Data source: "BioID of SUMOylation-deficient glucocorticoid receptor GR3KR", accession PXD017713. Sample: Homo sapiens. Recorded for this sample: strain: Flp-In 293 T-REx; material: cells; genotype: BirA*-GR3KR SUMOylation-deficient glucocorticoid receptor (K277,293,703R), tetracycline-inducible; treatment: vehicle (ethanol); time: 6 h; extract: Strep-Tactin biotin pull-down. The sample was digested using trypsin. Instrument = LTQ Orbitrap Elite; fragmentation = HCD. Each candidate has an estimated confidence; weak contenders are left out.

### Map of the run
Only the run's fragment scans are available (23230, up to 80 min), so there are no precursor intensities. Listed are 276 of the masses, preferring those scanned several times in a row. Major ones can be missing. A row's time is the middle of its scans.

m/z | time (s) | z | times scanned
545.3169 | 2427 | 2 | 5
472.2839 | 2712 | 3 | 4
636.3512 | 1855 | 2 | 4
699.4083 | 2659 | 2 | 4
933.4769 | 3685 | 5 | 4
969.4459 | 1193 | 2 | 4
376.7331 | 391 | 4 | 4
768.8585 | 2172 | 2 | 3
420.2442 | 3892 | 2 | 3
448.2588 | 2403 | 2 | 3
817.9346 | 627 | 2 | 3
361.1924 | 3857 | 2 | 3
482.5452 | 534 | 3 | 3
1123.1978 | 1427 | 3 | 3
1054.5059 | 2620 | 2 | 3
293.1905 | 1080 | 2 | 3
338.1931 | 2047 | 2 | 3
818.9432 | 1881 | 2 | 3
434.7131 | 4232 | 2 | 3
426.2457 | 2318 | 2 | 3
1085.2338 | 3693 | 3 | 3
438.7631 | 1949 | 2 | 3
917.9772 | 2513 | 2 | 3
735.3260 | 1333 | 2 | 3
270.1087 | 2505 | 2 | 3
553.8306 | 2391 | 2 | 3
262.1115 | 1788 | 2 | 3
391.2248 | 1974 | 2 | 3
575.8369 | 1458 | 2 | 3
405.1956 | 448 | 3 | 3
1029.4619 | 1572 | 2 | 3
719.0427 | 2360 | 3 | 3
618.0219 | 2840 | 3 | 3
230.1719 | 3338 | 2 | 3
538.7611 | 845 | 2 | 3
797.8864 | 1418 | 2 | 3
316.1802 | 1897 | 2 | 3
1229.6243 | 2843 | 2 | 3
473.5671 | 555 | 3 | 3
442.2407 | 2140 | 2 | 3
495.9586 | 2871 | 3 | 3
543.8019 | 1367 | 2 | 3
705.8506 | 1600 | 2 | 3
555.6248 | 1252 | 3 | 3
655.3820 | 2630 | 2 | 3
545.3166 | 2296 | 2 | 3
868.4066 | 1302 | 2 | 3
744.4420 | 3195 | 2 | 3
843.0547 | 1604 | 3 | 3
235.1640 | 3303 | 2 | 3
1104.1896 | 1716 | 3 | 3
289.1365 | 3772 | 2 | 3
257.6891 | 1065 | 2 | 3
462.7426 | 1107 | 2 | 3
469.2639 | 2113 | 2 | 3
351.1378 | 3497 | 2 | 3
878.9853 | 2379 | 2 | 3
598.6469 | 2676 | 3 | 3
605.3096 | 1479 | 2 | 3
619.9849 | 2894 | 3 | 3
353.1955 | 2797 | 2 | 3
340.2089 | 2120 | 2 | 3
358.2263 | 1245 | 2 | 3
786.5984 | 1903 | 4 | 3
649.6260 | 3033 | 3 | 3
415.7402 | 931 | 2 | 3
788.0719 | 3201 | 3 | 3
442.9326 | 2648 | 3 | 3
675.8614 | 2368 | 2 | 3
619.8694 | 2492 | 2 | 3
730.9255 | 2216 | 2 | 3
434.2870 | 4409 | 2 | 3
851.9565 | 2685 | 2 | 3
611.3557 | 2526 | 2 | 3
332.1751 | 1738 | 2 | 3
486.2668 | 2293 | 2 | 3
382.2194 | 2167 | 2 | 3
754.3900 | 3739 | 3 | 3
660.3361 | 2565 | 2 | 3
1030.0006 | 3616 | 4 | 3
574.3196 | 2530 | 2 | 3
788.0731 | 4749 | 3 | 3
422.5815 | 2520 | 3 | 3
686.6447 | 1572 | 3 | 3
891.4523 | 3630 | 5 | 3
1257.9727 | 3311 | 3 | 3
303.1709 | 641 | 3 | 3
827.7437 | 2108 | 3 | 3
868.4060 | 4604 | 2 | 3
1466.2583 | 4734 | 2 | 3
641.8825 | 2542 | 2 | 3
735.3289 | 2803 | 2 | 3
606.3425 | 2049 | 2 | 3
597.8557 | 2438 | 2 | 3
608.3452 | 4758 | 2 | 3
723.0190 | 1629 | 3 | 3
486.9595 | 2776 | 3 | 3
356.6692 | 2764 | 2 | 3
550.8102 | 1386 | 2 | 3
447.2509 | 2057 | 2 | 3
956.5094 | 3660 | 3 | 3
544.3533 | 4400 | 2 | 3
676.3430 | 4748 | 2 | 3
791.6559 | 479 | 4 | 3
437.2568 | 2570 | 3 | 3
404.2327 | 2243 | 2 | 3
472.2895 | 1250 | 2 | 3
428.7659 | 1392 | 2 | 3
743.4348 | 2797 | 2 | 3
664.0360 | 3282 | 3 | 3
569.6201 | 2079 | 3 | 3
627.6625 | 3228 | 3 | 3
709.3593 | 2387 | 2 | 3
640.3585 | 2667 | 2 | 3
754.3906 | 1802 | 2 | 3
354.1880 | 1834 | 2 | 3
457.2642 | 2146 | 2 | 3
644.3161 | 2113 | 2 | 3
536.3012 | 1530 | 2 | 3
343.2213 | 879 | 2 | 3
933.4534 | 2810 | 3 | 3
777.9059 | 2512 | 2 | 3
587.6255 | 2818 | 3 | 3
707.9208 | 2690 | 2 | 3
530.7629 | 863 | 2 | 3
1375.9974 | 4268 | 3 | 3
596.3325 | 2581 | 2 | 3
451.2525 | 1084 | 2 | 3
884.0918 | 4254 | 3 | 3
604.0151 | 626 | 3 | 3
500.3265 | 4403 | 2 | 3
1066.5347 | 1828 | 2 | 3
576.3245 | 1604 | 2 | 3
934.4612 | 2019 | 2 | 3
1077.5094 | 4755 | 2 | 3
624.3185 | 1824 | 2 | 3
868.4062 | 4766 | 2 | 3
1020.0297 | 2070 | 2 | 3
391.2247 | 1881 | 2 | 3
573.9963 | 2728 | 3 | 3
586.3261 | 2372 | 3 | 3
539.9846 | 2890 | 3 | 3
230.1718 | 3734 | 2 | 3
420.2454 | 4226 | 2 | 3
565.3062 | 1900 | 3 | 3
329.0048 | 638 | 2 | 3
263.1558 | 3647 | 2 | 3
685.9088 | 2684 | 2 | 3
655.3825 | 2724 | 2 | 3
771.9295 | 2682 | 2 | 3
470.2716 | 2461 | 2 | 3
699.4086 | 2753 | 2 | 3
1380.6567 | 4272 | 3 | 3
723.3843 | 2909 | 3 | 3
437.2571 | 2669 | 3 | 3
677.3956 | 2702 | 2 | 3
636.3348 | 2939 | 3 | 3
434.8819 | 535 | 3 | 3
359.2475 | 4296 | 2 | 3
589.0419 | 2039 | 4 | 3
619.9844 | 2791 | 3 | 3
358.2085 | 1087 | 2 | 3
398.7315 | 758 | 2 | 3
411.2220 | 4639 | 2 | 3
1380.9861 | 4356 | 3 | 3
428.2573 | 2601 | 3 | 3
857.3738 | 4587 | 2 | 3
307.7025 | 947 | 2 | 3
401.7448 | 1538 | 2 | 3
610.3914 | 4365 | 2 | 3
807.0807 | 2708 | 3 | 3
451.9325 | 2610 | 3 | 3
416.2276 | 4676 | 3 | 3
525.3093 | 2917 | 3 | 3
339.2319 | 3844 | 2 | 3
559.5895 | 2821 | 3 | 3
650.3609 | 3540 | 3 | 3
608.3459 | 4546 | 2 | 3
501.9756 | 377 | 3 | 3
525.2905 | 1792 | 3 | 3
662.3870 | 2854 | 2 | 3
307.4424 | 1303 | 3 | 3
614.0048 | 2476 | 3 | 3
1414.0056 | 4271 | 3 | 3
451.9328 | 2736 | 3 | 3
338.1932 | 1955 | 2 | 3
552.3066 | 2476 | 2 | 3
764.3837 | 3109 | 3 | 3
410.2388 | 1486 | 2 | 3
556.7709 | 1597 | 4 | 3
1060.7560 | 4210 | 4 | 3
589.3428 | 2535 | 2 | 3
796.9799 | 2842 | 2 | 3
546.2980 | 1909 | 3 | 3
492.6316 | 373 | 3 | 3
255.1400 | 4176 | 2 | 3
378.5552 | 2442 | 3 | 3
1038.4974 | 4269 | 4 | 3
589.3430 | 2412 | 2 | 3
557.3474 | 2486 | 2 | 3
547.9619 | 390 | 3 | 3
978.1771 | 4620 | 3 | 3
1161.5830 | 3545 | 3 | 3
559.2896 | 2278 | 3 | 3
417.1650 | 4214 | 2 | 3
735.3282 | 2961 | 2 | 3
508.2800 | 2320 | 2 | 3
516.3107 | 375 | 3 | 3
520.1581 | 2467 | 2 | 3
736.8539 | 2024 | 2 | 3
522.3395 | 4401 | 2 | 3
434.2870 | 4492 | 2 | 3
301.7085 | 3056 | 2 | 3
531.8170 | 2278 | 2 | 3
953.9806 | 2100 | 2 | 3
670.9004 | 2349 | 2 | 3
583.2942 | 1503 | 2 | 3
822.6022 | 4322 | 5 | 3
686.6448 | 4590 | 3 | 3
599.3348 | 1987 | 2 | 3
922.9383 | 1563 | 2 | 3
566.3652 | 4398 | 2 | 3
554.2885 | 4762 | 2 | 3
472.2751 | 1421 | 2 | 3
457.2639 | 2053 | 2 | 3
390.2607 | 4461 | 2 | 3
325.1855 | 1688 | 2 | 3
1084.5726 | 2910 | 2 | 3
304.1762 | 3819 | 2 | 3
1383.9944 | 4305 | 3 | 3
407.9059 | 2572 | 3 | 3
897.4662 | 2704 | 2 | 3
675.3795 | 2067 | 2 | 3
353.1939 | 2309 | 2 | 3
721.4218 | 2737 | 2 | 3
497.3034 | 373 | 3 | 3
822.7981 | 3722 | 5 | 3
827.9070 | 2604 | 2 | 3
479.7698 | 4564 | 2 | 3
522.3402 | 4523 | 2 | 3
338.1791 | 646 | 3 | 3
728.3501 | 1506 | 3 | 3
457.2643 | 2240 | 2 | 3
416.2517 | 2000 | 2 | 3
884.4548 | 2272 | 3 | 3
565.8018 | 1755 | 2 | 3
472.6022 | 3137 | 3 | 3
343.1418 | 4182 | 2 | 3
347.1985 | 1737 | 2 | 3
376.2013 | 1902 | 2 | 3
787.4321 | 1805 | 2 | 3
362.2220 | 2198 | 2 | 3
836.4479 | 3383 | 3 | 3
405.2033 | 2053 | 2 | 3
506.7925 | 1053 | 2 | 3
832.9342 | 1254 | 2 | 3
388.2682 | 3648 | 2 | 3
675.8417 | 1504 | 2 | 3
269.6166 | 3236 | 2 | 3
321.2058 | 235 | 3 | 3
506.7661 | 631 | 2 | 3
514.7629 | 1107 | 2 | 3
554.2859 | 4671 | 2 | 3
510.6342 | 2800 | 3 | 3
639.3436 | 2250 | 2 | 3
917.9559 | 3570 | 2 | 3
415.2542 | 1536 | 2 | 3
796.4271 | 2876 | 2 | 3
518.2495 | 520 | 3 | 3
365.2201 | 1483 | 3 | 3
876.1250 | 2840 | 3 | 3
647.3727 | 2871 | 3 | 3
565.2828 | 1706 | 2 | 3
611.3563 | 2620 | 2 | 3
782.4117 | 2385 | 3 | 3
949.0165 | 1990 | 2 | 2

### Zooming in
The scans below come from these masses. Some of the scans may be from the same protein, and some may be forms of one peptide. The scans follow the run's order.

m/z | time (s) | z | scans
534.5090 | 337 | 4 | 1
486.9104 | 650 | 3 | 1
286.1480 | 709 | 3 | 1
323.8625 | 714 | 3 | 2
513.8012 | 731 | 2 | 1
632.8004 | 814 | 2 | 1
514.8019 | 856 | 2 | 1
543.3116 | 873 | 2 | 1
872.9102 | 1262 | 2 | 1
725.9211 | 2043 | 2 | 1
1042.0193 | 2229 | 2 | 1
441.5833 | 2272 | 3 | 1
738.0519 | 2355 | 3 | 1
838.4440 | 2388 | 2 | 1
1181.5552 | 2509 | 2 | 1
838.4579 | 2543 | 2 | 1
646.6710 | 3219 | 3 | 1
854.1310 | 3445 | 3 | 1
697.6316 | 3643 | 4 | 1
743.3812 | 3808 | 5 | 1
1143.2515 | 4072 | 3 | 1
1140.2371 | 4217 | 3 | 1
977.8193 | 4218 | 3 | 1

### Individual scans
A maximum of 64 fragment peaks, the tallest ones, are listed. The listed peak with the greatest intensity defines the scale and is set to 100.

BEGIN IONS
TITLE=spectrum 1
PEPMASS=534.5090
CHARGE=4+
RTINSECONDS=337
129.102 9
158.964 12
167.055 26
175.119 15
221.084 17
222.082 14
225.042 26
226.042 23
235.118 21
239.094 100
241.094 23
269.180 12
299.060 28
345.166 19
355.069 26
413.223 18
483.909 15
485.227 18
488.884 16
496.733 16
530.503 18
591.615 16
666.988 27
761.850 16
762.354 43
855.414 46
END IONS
Sequence: HPQHLHQQHHGDAAQHTR
Estimated confidence: highly likely
Other contenders: none in contention
Protein: Dual E2 ubiquitin-conjugating enzyme/E3 ubiquitin-protein ligase BIRC6 (BIRC6, Q9NR09)
Ions assigned: 175.119 y1, 235.118 b2, 345.166 b3-H2O, 413.223 y3, 496.733 y9 2+, 591.615 y15 3+, 761.850 y13 2+, 762.354 b13 2+, 855.414 y8

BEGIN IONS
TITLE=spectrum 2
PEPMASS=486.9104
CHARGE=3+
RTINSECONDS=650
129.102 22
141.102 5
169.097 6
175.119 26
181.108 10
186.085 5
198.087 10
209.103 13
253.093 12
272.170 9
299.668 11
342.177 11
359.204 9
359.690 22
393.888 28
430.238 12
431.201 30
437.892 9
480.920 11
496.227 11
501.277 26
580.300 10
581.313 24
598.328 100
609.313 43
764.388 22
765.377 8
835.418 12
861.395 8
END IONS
Sequence: RHDSLHDPAAPSR
Estimated confidence: almost certain
Other contenders: none in contention
Protein: Ankyrin repeat and SAM domain-containing protein 1A (ANKS1A, Q92625)
Ions assigned: 141.102 internal PA-CO, 169.097 internal PA, 175.119 y1, 253.093 internal HD, 299.668 y6 2+, 342.177 y3-NH3, 359.204 y3, 430.238 y4, 431.201 b7 2+, 496.227 b4, 501.277 y5, 581.313 a5, 598.328 y6, 609.313 b5, 861.395 b7

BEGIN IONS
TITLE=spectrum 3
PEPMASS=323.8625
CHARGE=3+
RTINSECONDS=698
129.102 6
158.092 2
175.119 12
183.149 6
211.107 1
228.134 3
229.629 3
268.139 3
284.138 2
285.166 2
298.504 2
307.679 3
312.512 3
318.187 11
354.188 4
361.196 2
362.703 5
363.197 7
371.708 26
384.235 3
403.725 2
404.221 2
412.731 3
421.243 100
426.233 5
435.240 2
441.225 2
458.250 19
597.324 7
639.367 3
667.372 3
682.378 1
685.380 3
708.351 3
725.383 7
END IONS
Sequence: KVQRPWR
Estimated confidence: almost certain
Other contenders: none in contention
Protein: Propionyl-CoA carboxylase beta chain, mitochondrial (PCCB, P05166)
Ions assigned: 158.092 y1-NH3, 175.119 y1, 228.134 internal VQ, 229.629 y3 2+, 284.138 internal PW, 285.166 internal QR, 307.679 y4 2+, 318.187 p-NH3 3+, 361.196 y2, 363.197 y5-NH3 2+, 371.708 y5 2+, 384.235 internal VQR, 412.731 y6-NH3 2+, 421.243 y6 2+, 441.225 y3-NH3, 458.250 y3, 597.324 y4-NH3, 725.383 y5-NH3

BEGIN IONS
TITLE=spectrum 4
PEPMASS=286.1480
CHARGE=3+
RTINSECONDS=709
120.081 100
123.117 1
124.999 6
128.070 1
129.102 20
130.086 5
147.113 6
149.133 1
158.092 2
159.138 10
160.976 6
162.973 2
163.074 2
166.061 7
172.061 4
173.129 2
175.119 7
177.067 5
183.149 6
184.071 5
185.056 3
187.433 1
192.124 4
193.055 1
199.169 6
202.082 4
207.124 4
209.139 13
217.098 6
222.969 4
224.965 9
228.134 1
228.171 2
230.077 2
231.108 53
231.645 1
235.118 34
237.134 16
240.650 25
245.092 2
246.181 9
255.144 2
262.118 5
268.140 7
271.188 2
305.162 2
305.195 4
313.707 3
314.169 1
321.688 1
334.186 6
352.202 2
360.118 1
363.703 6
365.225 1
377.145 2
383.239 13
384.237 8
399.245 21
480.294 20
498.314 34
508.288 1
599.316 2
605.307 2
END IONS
Sequence: FNDPHVK
Estimated confidence: almost certain
Other contenders: none in contention
Protein: U5 small nuclear ribonucleoprotein 200 kDa helicase (SNRNP200, O75643)
Ions assigned: 120.081 imm. F, 129.102 y1-H2O, 130.086 y1-NH3, 147.113 y1, 192.124 y3 2+, 228.171 y2-H2O, 240.650 y4 2+, 245.092 b2-NH3, 246.181 y2, 262.118 b2, 334.186 internal PHV, 360.118 b3-NH3, 377.145 b3, 383.239 y3, 480.294 y4

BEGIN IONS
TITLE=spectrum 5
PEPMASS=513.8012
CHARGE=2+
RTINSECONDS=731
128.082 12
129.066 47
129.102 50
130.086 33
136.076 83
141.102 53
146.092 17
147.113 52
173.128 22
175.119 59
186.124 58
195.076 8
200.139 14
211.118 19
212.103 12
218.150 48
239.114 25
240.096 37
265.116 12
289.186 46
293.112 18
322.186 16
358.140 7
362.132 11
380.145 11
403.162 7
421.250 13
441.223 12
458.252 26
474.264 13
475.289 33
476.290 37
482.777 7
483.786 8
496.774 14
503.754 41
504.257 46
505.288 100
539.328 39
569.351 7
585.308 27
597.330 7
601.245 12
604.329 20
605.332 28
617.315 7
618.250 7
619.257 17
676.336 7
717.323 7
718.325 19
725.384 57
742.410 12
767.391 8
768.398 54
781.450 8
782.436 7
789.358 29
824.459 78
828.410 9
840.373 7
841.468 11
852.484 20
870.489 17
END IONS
Sequence: [Carbamidomethyl]-KVQRPWR
Estimated confidence: more likely than not
Other contenders: none in contention
Protein: Propionyl-CoA carboxylase beta chain, mitochondrial (PCCB, P05166), if the peptide is right
Ions assigned: 175.119 y1, 186.124 b1, 441.223 y3-NH3, 458.252 y3, 505.288 p-NH3 2+, 569.351 b4, 597.330 y4-NH3, 725.384 y5-NH3, 742.410 y5, 824.459 y6-NH3, 852.484 b6

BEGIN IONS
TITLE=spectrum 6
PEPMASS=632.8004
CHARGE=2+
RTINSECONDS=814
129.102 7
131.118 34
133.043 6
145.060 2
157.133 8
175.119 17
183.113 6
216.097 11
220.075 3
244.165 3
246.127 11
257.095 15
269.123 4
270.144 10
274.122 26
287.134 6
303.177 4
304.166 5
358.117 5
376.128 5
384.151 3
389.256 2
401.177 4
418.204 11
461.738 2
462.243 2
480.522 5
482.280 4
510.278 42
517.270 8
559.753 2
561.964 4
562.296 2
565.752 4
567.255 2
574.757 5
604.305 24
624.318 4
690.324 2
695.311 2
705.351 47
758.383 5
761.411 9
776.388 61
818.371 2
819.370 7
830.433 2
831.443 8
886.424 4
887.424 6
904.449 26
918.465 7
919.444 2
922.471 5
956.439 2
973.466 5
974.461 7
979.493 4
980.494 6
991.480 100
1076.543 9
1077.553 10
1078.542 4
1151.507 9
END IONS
Sequence: LC[Carbamidomethyl]SQATSVNER
Estimated confidence: almost certain
Other contenders: none in contention
Protein: Propionyl-CoA carboxylase beta chain, mitochondrial (PCCB, P05166)
Ions assigned: 133.043 imm. C(cam), 175.119 y1, 216.097 internal SQ, 246.127 a2, 274.122 b2, 287.134 y2-NH3, 358.117 internal C[Carbamidomethyl]SQ-H2O, 376.128 internal C[Carbamidomethyl]SQ, 401.177 y3-NH3, 418.204 y3, 517.270 y4, 567.255 y10-H2O 2+, 604.305 y5, 705.351 y6, 758.383 y7-H2O, 776.388 y7, 887.424 y8-NH3, 904.449 y8, 973.466 y9-H2O, 974.461 y9-NH3, 991.480 y9, 1151.507 y10

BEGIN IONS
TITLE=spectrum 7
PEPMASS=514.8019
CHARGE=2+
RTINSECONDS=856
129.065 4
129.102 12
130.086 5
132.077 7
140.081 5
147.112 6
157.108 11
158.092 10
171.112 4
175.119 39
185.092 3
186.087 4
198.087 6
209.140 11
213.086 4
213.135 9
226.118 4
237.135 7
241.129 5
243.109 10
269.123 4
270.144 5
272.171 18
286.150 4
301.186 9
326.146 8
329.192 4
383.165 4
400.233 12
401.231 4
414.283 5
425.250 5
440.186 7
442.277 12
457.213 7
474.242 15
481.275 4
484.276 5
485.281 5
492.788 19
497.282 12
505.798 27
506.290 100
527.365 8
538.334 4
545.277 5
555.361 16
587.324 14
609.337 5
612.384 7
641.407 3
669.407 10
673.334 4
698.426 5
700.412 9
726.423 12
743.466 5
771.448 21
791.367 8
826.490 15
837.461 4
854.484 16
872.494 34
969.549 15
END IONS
Sequence: RTALLGGGQR
Estimated confidence: almost certain
Other contenders: none in contention
Protein: Propionyl-CoA carboxylase beta chain, mitochondrial (PCCB, P05166)
Ions assigned: 157.108 y1-H2O, 158.092 y1-NH3, 171.112 internal LG, 175.119 y1, 186.087 internal GQ, 241.129 b2-NH3, 243.109 internal GGQ, 286.150 y2-NH3, 329.192 b3, 414.283 a4, 425.250 b4-NH3, 442.277 b4, 457.213 y5-NH3, 474.242 y5, 505.798 p-H2O 2+, 506.290 p-NH3 2+, 527.365 a5, 538.334 b5-NH3, 555.361 b5, 587.324 y6, 612.384 b6, 641.407 a7, 669.407 b7, 698.426 a8, 700.412 y7, 726.423 b8, 771.448 y8, 826.490 a9, 837.461 b9-NH3, 854.484 b9, 872.494 y9

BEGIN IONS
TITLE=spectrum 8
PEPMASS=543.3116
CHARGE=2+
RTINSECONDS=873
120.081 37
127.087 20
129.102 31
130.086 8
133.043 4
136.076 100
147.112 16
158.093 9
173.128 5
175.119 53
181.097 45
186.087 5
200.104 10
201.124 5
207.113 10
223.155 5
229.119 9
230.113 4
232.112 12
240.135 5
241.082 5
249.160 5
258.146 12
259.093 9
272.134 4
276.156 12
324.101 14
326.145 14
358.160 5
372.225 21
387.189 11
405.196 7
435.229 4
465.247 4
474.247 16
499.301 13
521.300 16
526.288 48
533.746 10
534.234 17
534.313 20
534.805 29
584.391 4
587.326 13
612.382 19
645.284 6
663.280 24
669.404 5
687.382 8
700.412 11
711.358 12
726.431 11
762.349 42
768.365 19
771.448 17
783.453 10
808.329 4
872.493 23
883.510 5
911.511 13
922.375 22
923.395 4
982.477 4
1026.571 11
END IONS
Against scan 7, this peptide measures about 57.02 Da heavier. Shared peaks include scan 7's y1, y5, y6, y7, y8 and y9. Shifted by that mass: that scan's b4 to 499.301, b5 to 612.382, b6 to 669.404, b7 to 726.431, b8 to 783.453.
Sequence: [Carbamidomethyl]-RTALLGGGQR
Estimated confidence: more likely than not
Other contenders: none in contention
Protein: Propionyl-CoA carboxylase beta chain, mitochondrial (PCCB, P05166), if the peptide is right
Ions assigned: 158.093 y1-NH3, 175.119 y1, 474.247 y5, 499.301 b4, 534.313 p-H2O 2+, 534.805 p-NH3 2+, 584.391 a5, 587.326 y6, 612.382 b5, 669.404 b6, 700.412 y7, 726.431 b7, 771.448 y8, 783.453 b8, 872.493 y9, 883.510 a9, 911.511 b9

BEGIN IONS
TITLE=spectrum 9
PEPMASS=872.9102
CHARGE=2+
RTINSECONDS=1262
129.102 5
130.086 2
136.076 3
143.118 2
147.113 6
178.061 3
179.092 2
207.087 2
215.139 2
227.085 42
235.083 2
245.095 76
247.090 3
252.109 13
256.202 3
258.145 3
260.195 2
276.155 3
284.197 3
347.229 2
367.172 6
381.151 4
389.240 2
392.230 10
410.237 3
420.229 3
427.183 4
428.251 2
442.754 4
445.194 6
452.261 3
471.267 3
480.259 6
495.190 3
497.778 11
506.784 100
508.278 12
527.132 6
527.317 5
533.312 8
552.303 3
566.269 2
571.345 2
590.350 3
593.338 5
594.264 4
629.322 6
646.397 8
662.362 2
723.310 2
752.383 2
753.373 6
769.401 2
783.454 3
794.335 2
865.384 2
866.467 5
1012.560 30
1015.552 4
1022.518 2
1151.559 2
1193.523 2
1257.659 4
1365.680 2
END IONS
Sequence: [Carbamidomethyl]-GHENVEAAQAEYIEK
Estimated confidence: less likely
Other contenders: GH[Carbamidomethyl]ENVEAAQAEYIEK (less likely)
Protein: Propionyl-CoA carboxylase beta chain, mitochondrial (PCCB, P05166), if the peptide is right
Ions assigned, taking the likeliest candidate: 129.102 y1-H2O, 130.086 y1-NH3, 136.076 imm. Y, 147.113 y1, 252.109 b2, 258.145 y2-H2O, 276.155 y2, 381.151 b3, 389.240 y3, 495.190 b4, 552.303 y4, 566.269 a5, 594.264 b5, 723.310 b6, 752.383 y6, 794.335 b7, 865.384 b8, 1022.518 y9, 1151.559 y10, 1193.523 b11

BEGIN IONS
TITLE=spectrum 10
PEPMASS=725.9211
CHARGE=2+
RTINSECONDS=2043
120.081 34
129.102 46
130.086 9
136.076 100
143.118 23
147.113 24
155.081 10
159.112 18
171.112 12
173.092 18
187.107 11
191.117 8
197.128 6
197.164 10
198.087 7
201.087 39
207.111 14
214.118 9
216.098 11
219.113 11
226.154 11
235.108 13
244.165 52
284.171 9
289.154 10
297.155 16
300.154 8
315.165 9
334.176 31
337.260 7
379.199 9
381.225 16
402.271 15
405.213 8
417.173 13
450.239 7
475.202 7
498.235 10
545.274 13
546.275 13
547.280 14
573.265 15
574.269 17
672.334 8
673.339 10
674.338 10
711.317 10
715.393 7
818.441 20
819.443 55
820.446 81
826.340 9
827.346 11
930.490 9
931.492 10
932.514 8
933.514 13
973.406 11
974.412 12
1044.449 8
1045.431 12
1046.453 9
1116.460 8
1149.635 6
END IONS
Sequence: KLLYAFAEATVPK
Estimated confidence: more likely than not
Other contenders: none in contention
Protein: Propionyl-CoA carboxylase beta chain, mitochondrial (PCCB, P05166), if the peptide is right
Ions assigned: 120.081 imm. F, 129.102 y1-H2O, 130.086 y1-NH3, 136.076 imm. Y, 147.113 y1, 226.154 y2-H2O, 244.165 y2, 337.260 b3-H2O, 715.393 y7, 933.514 y9

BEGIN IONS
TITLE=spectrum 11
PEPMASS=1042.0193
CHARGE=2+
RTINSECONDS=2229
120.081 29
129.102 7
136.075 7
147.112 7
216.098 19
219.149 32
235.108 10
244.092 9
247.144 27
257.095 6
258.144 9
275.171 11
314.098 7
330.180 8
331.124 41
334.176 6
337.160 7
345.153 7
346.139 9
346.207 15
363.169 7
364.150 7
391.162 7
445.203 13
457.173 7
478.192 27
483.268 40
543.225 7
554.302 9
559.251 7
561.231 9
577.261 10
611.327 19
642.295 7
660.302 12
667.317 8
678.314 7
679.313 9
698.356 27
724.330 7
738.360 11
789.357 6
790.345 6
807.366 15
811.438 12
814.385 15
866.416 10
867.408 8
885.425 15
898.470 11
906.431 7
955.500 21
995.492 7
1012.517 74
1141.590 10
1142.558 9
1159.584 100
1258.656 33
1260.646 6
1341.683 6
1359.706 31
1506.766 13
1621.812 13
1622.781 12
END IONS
Sequence: VFSQDFTVFGGSLSGAHAQK
Estimated confidence: almost certain
Other contenders: none in contention
Protein: Propionyl-CoA carboxylase beta chain, mitochondrial (PCCB, P05166)
Ions assigned: 120.081 imm. F, 129.102 y1-H2O, 147.112 y1, 216.098 internal SQ, 219.149 a2, 235.108 internal FS, 244.092 internal QD, 247.144 b2, 258.144 y2-NH3, 275.171 y2, 331.124 internal SQD, 334.176 b3, 337.160 internal HAQ, 345.153 internal FSQ-H2O, 346.139 internal DFT-H2O, 346.207 y3, 363.169 internal FSQ, 364.150 internal DFT, 391.162 internal QDF, 445.203 b4-NH3, 478.192 internal FSQD, 483.268 y4, 554.302 y5, 559.251 b5-H2O, 577.261 b5, 611.327 y6, 698.356 y7, 724.330 b6, 807.366 b7-H2O, 811.438 y8, 866.416 y17-H2O 2+, 898.470 y9, 906.431 b8-H2O, 955.500 y10, 995.492 y11-NH3, 1012.517 y11, 1142.558 y12-NH3, 1159.584 y12, 1258.656 y13, 1341.683 y14-H2O, 1359.706 y14, 1506.766 y15

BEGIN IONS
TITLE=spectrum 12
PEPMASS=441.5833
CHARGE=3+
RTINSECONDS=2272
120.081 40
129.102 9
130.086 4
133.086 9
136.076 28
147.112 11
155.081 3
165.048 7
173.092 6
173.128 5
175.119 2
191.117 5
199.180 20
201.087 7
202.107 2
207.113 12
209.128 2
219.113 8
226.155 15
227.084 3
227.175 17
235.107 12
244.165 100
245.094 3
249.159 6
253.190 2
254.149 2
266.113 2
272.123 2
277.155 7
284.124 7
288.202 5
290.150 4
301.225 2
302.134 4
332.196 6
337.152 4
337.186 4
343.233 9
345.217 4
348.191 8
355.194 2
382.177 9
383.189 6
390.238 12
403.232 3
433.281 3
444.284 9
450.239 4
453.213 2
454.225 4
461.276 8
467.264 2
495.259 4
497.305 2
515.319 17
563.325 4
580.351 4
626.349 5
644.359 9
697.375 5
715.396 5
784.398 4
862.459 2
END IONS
Sequence: LLYAFAEATVPK
Estimated confidence: almost certain
Other contenders: none in contention
Protein: Propionyl-CoA carboxylase beta chain, mitochondrial (PCCB, P05166)
Ions assigned: 120.081 imm. F, 129.102 y1-H2O, 130.086 y1-NH3, 136.076 imm. Y, 147.112 y1, 155.081 internal AT-H2O, 173.092 internal AT, 191.117 internal AF-CO, 199.180 a2, 201.087 internal AE, 207.113 internal YA-CO, 219.113 internal AF, 226.155 y2-H2O, 227.175 b2, 235.107 internal YA, 244.165 y2, 249.159 y5-H2O 2+, 272.123 internal AEA, 277.155 internal LY, 284.124 internal EAT-H2O, 290.150 internal AFA, 302.134 internal EAT, 343.233 y3, 348.191 internal LYA, 382.177 internal YAF, 390.238 b3, 433.281 a4, 444.284 y4, 453.213 internal YAFA, 461.276 b4, 495.259 internal LYAF, 497.305 y5-H2O, 515.319 y5, 626.349 y6-H2O, 644.359 y6, 715.396 y7, 862.459 y8

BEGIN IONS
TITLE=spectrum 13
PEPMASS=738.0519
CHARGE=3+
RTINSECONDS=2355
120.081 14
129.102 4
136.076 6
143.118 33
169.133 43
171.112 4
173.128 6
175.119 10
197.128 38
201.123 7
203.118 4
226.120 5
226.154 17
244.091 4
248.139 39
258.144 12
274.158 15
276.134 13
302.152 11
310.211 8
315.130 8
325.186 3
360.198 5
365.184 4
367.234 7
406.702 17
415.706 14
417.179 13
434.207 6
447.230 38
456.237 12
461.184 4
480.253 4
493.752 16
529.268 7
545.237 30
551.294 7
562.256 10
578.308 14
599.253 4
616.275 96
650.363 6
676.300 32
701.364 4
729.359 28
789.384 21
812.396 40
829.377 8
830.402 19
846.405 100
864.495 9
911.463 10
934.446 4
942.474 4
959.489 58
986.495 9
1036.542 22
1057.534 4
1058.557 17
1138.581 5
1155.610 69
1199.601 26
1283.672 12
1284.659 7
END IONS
Sequence: [Carbamidomethyl]-IMDQAITVGAPVIGLNDSGGAR
Estimated confidence: more likely than not
Other contenders: none in contention
Protein: Propionyl-CoA carboxylase beta chain, mitochondrial (PCCB, P05166), if the peptide is right
Ions assigned: 143.118 a1, 169.133 internal PV-CO, 171.112 b1, 173.128 internal TV-CO, 175.119 y1, 197.128 internal PV, 201.123 internal TV, 226.120 internal GAP, 244.091 internal DQ, 258.144 internal TVG, 274.158 a2, 302.152 b2, 310.211 internal PVI, 315.130 internal DQA, 325.186 internal VGAP, 360.198 y4, 367.234 internal PVIG, 417.179 b3, 447.230 y5, 480.253 y10 2+, 545.237 b4, 562.256 y6, 578.308 y12 2+, 599.253 b5-NH3, 616.275 b5, 676.300 y7, 701.364 a6, 729.359 b6, 789.384 y8, 812.396 b7-H2O, 829.377 y9-NH3, 830.402 b7, 846.405 y9, 911.463 b8-H2O, 959.489 y10, 986.495 b9, 1057.534 b10, 1058.557 y11, 1138.581 y12-NH3, 1155.610 y12, 1283.672 y14

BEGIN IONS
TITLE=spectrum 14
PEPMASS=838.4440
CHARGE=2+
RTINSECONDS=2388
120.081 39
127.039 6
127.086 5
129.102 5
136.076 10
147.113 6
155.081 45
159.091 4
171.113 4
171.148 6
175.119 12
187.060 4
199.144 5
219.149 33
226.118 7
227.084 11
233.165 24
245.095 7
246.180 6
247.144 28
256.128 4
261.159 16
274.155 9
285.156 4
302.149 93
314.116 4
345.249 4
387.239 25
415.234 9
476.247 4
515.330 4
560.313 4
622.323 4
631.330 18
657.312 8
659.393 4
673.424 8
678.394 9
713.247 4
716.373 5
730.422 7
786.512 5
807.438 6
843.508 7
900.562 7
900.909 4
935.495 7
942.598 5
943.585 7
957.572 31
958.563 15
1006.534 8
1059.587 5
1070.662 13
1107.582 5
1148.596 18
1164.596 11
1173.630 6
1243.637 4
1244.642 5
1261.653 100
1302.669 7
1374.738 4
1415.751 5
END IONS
Sequence: PGFLPGTAQEYGGIIR
Estimated confidence: almost certain
Other contenders: none in contention
Protein: Propionyl-CoA carboxylase beta chain, mitochondrial (PCCB, P05166)
Ions assigned: 120.081 imm. F, 127.086 a2, 136.076 imm. Y, 155.081 b2, 171.113 internal GI, 175.119 y1, 233.165 internal FL-CO, 256.128 internal PGT, 261.159 internal FL, 274.155 a3, 302.149 b3, 387.239 a4, 415.234 b4, 515.330 y5, 622.323 y12-H2O 2+, 631.330 y12 2+, 678.394 y6, 807.438 y7, 935.495 y8, 1006.534 y9, 1107.582 y10, 1164.596 y11, 1243.637 y12-H2O, 1244.642 y12-H2O M+1, 1261.653 y12, 1374.738 y13

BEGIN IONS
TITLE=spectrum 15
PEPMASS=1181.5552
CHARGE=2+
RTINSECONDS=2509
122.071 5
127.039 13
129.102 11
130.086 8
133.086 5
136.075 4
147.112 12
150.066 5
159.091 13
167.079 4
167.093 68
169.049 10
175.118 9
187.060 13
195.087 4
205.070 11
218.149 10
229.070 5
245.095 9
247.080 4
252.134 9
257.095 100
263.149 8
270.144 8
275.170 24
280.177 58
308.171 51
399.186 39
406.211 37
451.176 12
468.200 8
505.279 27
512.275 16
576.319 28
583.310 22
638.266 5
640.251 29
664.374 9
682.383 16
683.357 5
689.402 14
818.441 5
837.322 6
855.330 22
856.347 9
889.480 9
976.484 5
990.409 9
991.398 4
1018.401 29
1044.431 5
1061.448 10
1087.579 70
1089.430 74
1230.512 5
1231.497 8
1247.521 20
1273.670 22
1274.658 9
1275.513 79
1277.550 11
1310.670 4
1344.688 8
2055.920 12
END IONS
Sequence: [Carbamidomethyl]-HLC[Carbamidomethyl]GDTNYAWPTAEIAVMGAK
Estimated confidence: about even
Other contenders: H[Carbamidomethyl]LC[Carbamidomethyl]GDTNYAWPTAEIAVMGAK (less likely)
Protein: Propionyl-CoA carboxylase beta chain, mitochondrial (PCCB, P05166)
Ions assigned, taking the likeliest candidate: 129.102 y1-H2O, 130.086 y1-NH3, 136.075 imm. Y, 147.112 y1, 159.091 imm. W, 167.093 a1, 195.087 b1, 218.149 y2, 252.134 internal PTA-H2O, 270.144 internal PTA, 275.170 y3, 280.177 a2, 308.171 b2, 399.186 internal PTAE, 406.211 y4, 468.200 b3, 505.279 y5, 576.319 y6, 583.310 internal PTAEIA, 638.266 b10 2+, 640.251 b5, 689.402 y7, 818.441 y8, 837.322 b7-H2O, 855.330 b7, 889.480 y9, 990.409 a8, 1018.401 b8, 1061.448 a9, 1087.579 y11, 1089.430 b9, 1247.521 a10, 1273.670 y12, 1275.513 b10, 1344.688 y13

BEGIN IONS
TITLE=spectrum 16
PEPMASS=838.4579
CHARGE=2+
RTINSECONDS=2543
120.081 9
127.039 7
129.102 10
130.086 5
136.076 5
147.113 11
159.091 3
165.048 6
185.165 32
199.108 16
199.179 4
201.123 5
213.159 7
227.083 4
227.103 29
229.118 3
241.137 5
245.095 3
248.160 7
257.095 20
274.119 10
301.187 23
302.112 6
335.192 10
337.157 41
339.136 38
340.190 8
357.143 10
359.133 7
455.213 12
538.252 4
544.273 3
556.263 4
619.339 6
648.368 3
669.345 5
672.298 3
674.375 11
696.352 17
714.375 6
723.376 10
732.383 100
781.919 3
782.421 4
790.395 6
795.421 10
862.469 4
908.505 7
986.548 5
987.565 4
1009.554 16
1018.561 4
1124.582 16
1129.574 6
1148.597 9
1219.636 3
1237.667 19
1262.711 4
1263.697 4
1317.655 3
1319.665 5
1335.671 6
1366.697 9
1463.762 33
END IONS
Sequence: LVPELDTIVPLESTK plus a sodium ion in place of a proton (+21.982 Da), site not determined
Estimated confidence: highly likely
Other contenders: none in contention
Protein: Propionyl-CoA carboxylase beta chain, mitochondrial (PCCB, P05166)
Ions assigned: 129.102 y1-H2O, 130.086 y1-NH3, 147.113 y1, 185.165 a2, 199.108 internal PE-CO, 213.159 b2, 227.103 internal PE, 248.160 y2, 335.192 y3, 619.339 y11 2+, 674.375 y6, 723.376 y13-H2O 2+, 732.383 y13 2+, 781.919 y14 2+, 782.421 y14 2+ M+1, 790.395 b7, 987.565 y9, 1124.582 y10, 1219.636 y11-H2O, 1237.667 y11, 1366.697 y12, 1463.762 y13

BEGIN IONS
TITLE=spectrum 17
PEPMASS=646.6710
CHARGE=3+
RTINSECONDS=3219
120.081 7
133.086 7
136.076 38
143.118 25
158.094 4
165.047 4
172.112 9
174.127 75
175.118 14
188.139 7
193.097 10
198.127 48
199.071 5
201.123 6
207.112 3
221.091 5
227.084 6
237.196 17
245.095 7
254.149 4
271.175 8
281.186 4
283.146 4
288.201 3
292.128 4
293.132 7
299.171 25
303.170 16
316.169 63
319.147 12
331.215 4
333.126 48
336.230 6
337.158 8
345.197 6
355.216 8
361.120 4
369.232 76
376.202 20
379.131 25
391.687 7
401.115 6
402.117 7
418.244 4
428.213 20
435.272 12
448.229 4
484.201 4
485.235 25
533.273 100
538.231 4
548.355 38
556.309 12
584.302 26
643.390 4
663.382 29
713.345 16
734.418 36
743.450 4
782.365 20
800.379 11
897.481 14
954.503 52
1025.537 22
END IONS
Sequence: [Carbamidomethyl]-IQEGVESLAGYADIFLR
Estimated confidence: more likely than not
Other contenders: none in contention
Protein: Propionyl-CoA carboxylase beta chain, mitochondrial (PCCB, P05166), if the peptide is right
Ions assigned: 120.081 imm. F, 136.076 imm. Y, 143.118 a1, 158.094 y1-NH3, 175.118 y1, 271.175 a2, 288.201 y2, 292.128 internal AGY, 299.171 b2, 418.244 y3-NH3, 428.213 b3, 435.272 y3, 485.235 b4, 548.355 y4, 556.309 a5, 584.302 b5, 663.382 y5, 713.345 b6, 734.418 y6, 782.365 b7-H2O, 800.379 b7, 897.481 y7, 954.503 y8, 1025.537 y9

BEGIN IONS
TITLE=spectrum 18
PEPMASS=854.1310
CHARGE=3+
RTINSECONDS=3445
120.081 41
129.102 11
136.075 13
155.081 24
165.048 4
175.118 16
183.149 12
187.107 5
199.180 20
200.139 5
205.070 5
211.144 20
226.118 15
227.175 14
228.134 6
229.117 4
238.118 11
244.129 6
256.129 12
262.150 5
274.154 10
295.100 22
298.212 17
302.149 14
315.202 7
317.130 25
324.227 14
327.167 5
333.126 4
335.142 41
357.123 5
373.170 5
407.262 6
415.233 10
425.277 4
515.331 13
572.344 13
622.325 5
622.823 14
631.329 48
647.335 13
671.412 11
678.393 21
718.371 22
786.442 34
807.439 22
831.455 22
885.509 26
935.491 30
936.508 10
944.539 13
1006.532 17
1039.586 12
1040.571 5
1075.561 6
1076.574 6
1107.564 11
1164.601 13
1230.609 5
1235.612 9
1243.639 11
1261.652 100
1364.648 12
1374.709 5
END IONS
Compared with scan 14, this peptide measures about 884.50 Da heavier. Shared peaks include scan 14's y6, y7, y8, y9, y10, y11, y12 and y12 2+. Moved by the same mass: that scan's b2 to 1039.586 (b10 here).
Sequence: PLITFVDVPGFLPGTAQEYGGIIR
Estimated confidence: almost certain
Other contenders: none in contention
Protein: Propionyl-CoA carboxylase beta chain, mitochondrial (PCCB, P05166)
Ions assigned: 120.081 imm. F, 136.075 imm. Y, 155.081 internal PG, 175.118 y1, 183.149 a2, 199.180 internal LI-CO, 211.144 b2, 227.175 internal LI, 228.134 internal GGI, 238.118 internal PGT-H2O, 256.129 internal PGT, 302.149 internal PGF, 324.227 b3, 327.167 internal PGTA, 407.262 b4-H2O, 415.233 internal PGFL, 425.277 b4, 515.331 y5, 572.344 b5, 622.325 y12-H2O 2+, 622.823 y12-NH3 2+, 631.329 y12 2+, 671.412 b6, 678.393 y6, 786.442 b7, 807.439 y7, 885.509 b8, 935.491 y8, 1006.532 y9, 1039.586 b10, 1107.564 y10, 1164.601 y11, 1243.639 y12-H2O, 1261.652 y12

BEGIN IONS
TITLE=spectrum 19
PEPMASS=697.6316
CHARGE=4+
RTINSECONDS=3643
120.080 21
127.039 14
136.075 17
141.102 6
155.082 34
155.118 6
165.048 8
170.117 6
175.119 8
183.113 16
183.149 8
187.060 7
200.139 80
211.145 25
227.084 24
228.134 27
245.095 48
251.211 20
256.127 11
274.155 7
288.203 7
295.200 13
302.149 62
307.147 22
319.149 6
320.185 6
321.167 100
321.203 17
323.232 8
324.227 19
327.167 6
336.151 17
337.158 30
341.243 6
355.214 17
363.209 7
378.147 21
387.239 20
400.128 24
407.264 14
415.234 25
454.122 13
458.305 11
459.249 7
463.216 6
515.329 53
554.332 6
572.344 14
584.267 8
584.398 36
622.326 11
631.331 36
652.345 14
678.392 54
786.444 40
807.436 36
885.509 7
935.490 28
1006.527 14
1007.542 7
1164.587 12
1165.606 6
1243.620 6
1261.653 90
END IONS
Against scan 18, the neutral mass is about 227.13 Da heavier. Recurring here: that scan's y5, y6, y7, y8, y9, y11, y12 and y12 2+.
Sequence: NIPLITFVDVPGFLPGTAQEYGGIIR
Estimated confidence: highly likely
Other contenders: none in contention
Protein: Propionyl-CoA carboxylase beta chain, mitochondrial (PCCB, P05166)
Ions assigned: 120.080 imm. F, 136.075 imm. Y, 175.119 y1, 200.139 a2, 228.134 b2, 256.127 internal PGT, 288.203 y2, 302.149 internal PGF, 324.227 internal IPL, 327.167 internal PGTA, 415.234 internal PGFL, 458.305 y4, 459.249 y8-H2O 2+, 463.216 internal TFVD, 515.329 y5, 572.344 internal PLITF, 584.267 internal PGTAQE, 622.326 y12-H2O 2+, 631.331 y12 2+, 678.392 y6, 807.436 y7, 935.490 y8, 1006.527 y9, 1164.587 y11, 1261.653 y12

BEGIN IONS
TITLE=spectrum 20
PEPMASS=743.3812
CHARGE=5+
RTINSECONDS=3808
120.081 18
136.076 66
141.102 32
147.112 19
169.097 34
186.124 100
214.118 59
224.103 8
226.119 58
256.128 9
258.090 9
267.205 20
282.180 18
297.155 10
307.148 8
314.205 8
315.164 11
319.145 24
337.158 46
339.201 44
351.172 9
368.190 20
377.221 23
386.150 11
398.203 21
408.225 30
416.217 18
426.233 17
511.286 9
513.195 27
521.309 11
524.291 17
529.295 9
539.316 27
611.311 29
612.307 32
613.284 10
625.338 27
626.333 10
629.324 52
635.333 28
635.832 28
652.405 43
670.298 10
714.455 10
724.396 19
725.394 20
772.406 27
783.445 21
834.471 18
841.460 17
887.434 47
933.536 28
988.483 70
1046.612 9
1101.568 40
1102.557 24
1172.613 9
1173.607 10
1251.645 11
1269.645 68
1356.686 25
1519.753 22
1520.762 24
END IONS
Sequence: NVTASGVIPQISLIMGPC[Carbamidomethyl]AGGAVYSPALTDFTFMVK
Estimated confidence: highly likely
Other contenders: none in contention
Protein: Propionyl-CoA carboxylase beta chain, mitochondrial (PCCB, P05166)
Ions assigned: 120.081 imm. F, 136.076 imm. Y, 141.102 internal PA-CO, 147.112 y1, 169.097 internal PA, 186.124 a2, 214.118 b2, 226.119 internal PQ, 256.128 internal SPA, 258.090 internal PC[Carbamidomethyl], 282.180 internal PAL, 297.155 b3-H2O, 314.205 internal ISL, 315.164 b3, 339.201 internal IPQ, 368.190 b4-H2O, 377.221 y3, 386.150 internal GPC[Carbamidomethyl]A, 426.233 internal PQIS, 524.291 y4, 539.316 internal PQISL, 611.311 b7-H2O, 612.307 b7-NH3, 625.338 y5, 626.333 y11-H2O 2+, 629.324 b7, 635.333 y11 2+, 635.832 y11 2+ M+1, 652.405 internal PQISLI, 724.396 b8-H2O, 772.406 y6, 887.434 y7, 988.483 y8, 1101.568 y9, 1172.613 y10, 1173.607 y10 M+1, 1251.645 y11-H2O, 1269.645 y11, 1356.686 y12, 1519.753 y13, 1520.762 y13 M+1

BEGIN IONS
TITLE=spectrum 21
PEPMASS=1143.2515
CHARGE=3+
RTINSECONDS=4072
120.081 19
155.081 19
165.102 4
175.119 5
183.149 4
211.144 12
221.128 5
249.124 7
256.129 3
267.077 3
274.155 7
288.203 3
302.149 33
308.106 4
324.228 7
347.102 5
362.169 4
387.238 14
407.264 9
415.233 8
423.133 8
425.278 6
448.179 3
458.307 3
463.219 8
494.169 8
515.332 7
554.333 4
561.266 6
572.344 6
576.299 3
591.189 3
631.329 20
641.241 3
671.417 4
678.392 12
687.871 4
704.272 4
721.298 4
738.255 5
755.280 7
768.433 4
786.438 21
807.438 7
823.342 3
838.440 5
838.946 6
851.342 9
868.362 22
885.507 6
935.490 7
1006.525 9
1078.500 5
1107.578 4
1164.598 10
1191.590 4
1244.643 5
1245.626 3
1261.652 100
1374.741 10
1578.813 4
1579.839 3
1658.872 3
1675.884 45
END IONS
Compared with scan 19, the neutral mass is about 640.24 Da heavier. Recurring here: scan 19's y5, y6, y7, y8, y9, y11, y12 and y12 2+. Shifted by that mass: scan 19's b2 to 868.362 (b7 here).
Sequence: FC[Carbamidomethyl]DAFNIPLITFVDVPGFLPGTAQEYGGIIR
Estimated confidence: almost certain
Other contenders: none in contention
Protein: Propionyl-CoA carboxylase beta chain, mitochondrial (PCCB, P05166)
Ions assigned: 120.081 imm. F, 155.081 internal PG, 175.119 y1, 183.149 internal IP-CO, 211.144 internal IP, 221.128 internal TF-CO, 249.124 internal TF, 256.129 internal PGT, 288.203 y2, 302.149 internal PGF, 308.106 b2, 324.228 internal IPL, 347.102 internal C[Carbamidomethyl]DA, 362.169 internal FVD, 415.233 internal PGFL, 423.133 b3, 425.278 internal PLIT, 448.179 internal DAFN, 458.307 y4, 463.219 internal TFVD, 494.169 b4, 515.332 y5, 572.344 internal PLITF, 631.329 y12 2+, 641.241 b5, 671.417 internal PLITFV, 678.392 y6, 687.871 y13 2+, 738.255 b6-NH3, 755.280 b6, 807.438 y7, 838.440 y16 2+, 838.946 y16 2+ M+1, 851.342 b7-NH3, 868.362 b7, 935.490 y8, 1006.525 y9, 1078.500 b9, 1107.578 y10, 1164.598 y11, 1191.590 b10, 1261.652 y12, 1374.741 y13, 1578.813 y15, 1675.884 y16

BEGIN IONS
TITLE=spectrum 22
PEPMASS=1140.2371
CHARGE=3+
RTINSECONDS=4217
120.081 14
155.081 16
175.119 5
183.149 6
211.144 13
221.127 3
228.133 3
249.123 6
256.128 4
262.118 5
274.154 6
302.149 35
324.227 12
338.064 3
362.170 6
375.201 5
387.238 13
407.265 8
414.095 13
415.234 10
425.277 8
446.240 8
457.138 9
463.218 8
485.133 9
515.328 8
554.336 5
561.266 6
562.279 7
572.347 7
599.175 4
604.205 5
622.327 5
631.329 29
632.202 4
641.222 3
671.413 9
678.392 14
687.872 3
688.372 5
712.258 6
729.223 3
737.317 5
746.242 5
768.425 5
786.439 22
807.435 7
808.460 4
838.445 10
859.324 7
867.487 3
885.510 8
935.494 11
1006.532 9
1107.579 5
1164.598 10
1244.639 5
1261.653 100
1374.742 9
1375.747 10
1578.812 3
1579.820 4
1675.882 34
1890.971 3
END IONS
Relative to scan 21, the neutral mass is about 9.04 Da lighter. The peaks in common include that scan's y11, y12, y12 2+, y13, y13 2+, y15, y16 and y16 2+. Moved by the same mass: that scan's b3 to 414.095, b4 to 485.133, b5 to 632.202, b6 to 746.242, b7 to 859.324.
Sequence: FC[Trioxidation]DAFNIPLITFVDVPGFLPGTAQEYGGIIR
Estimated confidence: highly likely
Other contenders: none in contention
Protein: Propionyl-CoA carboxylase beta chain, mitochondrial (PCCB, P05166)
Ions assigned: 120.081 imm. F, 155.081 internal PG, 175.119 y1, 183.149 internal IP-CO, 211.144 internal IP, 221.127 internal TF-CO, 228.133 internal NI, 249.123 internal TF, 256.128 internal PGT, 262.118 internal FN, 302.149 internal PGF, 324.227 internal IPL, 338.064 internal C[Trioxidation]DA, 362.170 internal FVD, 375.201 internal FNI, 414.095 b3, 415.234 internal PGFL, 425.277 internal PLIT, 446.240 internal AFNI, 457.138 a4, 463.218 internal TFVD, 485.133 b4, 515.328 y5, 572.347 internal PLITF, 604.205 a5, 622.327 y12-H2O 2+, 631.329 y12 2+, 632.202 b5, 671.413 internal PLITFV, 678.392 y6, 687.872 y13 2+, 688.372 y13 2+ M+1, 729.223 b6-NH3, 746.242 b6, 807.435 y7, 838.445 y16 2+, 859.324 b7, 935.494 y8, 1006.532 y9, 1107.579 y10, 1164.598 y11, 1244.639 y12-NH3, 1261.653 y12, 1374.742 y13, 1375.747 y13 M+1, 1578.812 y15, 1579.820 y15 M+1, 1675.882 y16

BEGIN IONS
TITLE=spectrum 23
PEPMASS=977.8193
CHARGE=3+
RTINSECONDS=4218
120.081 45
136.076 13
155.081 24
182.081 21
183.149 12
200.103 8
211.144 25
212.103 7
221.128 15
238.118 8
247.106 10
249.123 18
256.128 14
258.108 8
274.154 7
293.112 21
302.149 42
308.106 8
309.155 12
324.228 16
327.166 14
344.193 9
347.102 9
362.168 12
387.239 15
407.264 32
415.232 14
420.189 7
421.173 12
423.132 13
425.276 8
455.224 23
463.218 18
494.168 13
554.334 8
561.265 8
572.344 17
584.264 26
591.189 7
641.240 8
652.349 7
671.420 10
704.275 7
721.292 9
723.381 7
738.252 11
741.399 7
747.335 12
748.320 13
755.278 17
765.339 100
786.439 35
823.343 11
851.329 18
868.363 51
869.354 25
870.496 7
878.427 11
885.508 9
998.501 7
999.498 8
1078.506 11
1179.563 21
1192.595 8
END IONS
Relative to scan 21, the neutral mass is about 496.30 Da lighter. Shared peaks include that scan's b2, b3, b4, b5, b6, b7 and b9. Moved by the same mass: that scan's y12 to 765.339 (y7 here), y13 to 878.427 (y8 here), y16 to 1179.563 (y11 here).
Sequence: FC[Carbamidomethyl]DAFNIPLITFVDVPGFLPGTAQEY
Estimated confidence: highly likely
Other contenders: none in contention
Protein: Propionyl-CoA carboxylase beta chain, mitochondrial (PCCB, P05166)
Ions assigned: 120.081 imm. F, 136.076 imm. Y, 155.081 internal PG, 182.081 y1, 183.149 internal IP-CO, 200.103 internal AQ, 211.144 internal IP, 221.128 internal TF-CO, 238.118 internal PGT-H2O, 249.123 internal TF, 256.128 internal PGT, 258.108 internal QE, 293.112 y2-H2O, 302.149 internal PGF, 308.106 b2, 324.228 internal IPL, 327.166 internal PGTA, 347.102 internal C[Carbamidomethyl]DA, 362.168 internal FVD, 415.232 internal PGFL, 421.173 y3-H2O, 423.132 b3, 425.276 internal PLIT, 455.224 internal PGTAQ, 463.218 internal TFVD, 494.168 b4, 572.344 internal PLITF, 584.264 internal PGTAQE, 641.240 b5, 738.252 b6-NH3, 747.335 y7-H2O, 748.320 y7-NH3, 755.278 b6, 765.339 y7, 851.329 b7-NH3, 868.363 b7, 878.427 y8, 1078.506 b9, 1179.563 y11

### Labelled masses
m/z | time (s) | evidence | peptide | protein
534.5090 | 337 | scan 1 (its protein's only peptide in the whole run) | HPQHLHQQHHGDAAQHTR | BIRC6 (rests on one peptide)
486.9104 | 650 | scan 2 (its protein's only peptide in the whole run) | RHDSLHDPAAPSR | ANKS1A (rests on one peptide)
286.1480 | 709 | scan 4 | FNDPHVK | SNRNP200
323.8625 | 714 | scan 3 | KVQRPWR | PCCB
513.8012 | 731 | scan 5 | [Carbamidomethyl]-KVQRPWR (uncertain) | PCCB, if the peptide is right
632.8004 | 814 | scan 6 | LC[Carbamidomethyl]SQATSVNER | PCCB
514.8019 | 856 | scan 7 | RTALLGGGQR | PCCB
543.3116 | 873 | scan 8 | [Carbamidomethyl]-RTALLGGGQR (uncertain) | PCCB, if the peptide is right
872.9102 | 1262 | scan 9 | [Carbamidomethyl]-GHENVEAAQAEYIEK (only a guess) | PCCB, if the peptide is right
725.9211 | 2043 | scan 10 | KLLYAFAEATVPK (uncertain) | PCCB, if the peptide is right
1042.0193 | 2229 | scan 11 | VFSQDFTVFGGSLSGAHAQK | PCCB
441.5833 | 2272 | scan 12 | LLYAFAEATVPK | PCCB
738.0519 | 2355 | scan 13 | [Carbamidomethyl]-IMDQAITVGAPVIGLNDSGGAR (uncertain) | PCCB, if the peptide is right
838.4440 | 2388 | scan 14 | PGFLPGTAQEYGGIIR | PCCB
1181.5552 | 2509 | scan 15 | [Carbamidomethyl]-HLC[Carbamidomethyl]GDTNYAWPTAEIAVMGAK (site uncertain) | PCCB
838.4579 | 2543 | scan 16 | LVPELDTIVPLESTK, carrying a sodium ion in place of a proton (+21.982 Da) at an undetermined site | PCCB
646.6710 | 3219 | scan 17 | [Carbamidomethyl]-IQEGVESLAGYADIFLR (uncertain) | PCCB, if the peptide is right
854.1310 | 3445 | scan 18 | PLITFVDVPGFLPGTAQEYGGIIR | PCCB
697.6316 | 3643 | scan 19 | NIPLITFVDVPGFLPGTAQEYGGIIR | PCCB
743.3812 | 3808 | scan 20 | NVTASGVIPQISLIMGPC[Carbamidomethyl]AGGAVYSPALTDFTFMVK | PCCB
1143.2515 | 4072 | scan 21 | FC[Carbamidomethyl]DAFNIPLITFVDVPGFLPGTAQEYGGIIR | PCCB
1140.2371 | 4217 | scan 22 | FC[Trioxidation]DAFNIPLITFVDVPGFLPGTAQEYGGIIR | PCCB
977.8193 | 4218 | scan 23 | FC[Carbamidomethyl]DAFNIPLITFVDVPGFLPGTAQEY | PCCB

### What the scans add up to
- Scans 3, 6, 7, 11, 12, 14, 15, 16, 18, 19, 20, 21, 22 and 23: 13 peptides of Propionyl-CoA carboxylase beta chain, mitochondrial (PCCB, P05166). These scans cover residues 28-38, 44-53, 121-140, 183-218, 298-312, 380-410, 415-426, 446-466 and 526-532 of its 539 residues. Scans 5, 8, 9, 10, 13 and 17 may belong here too.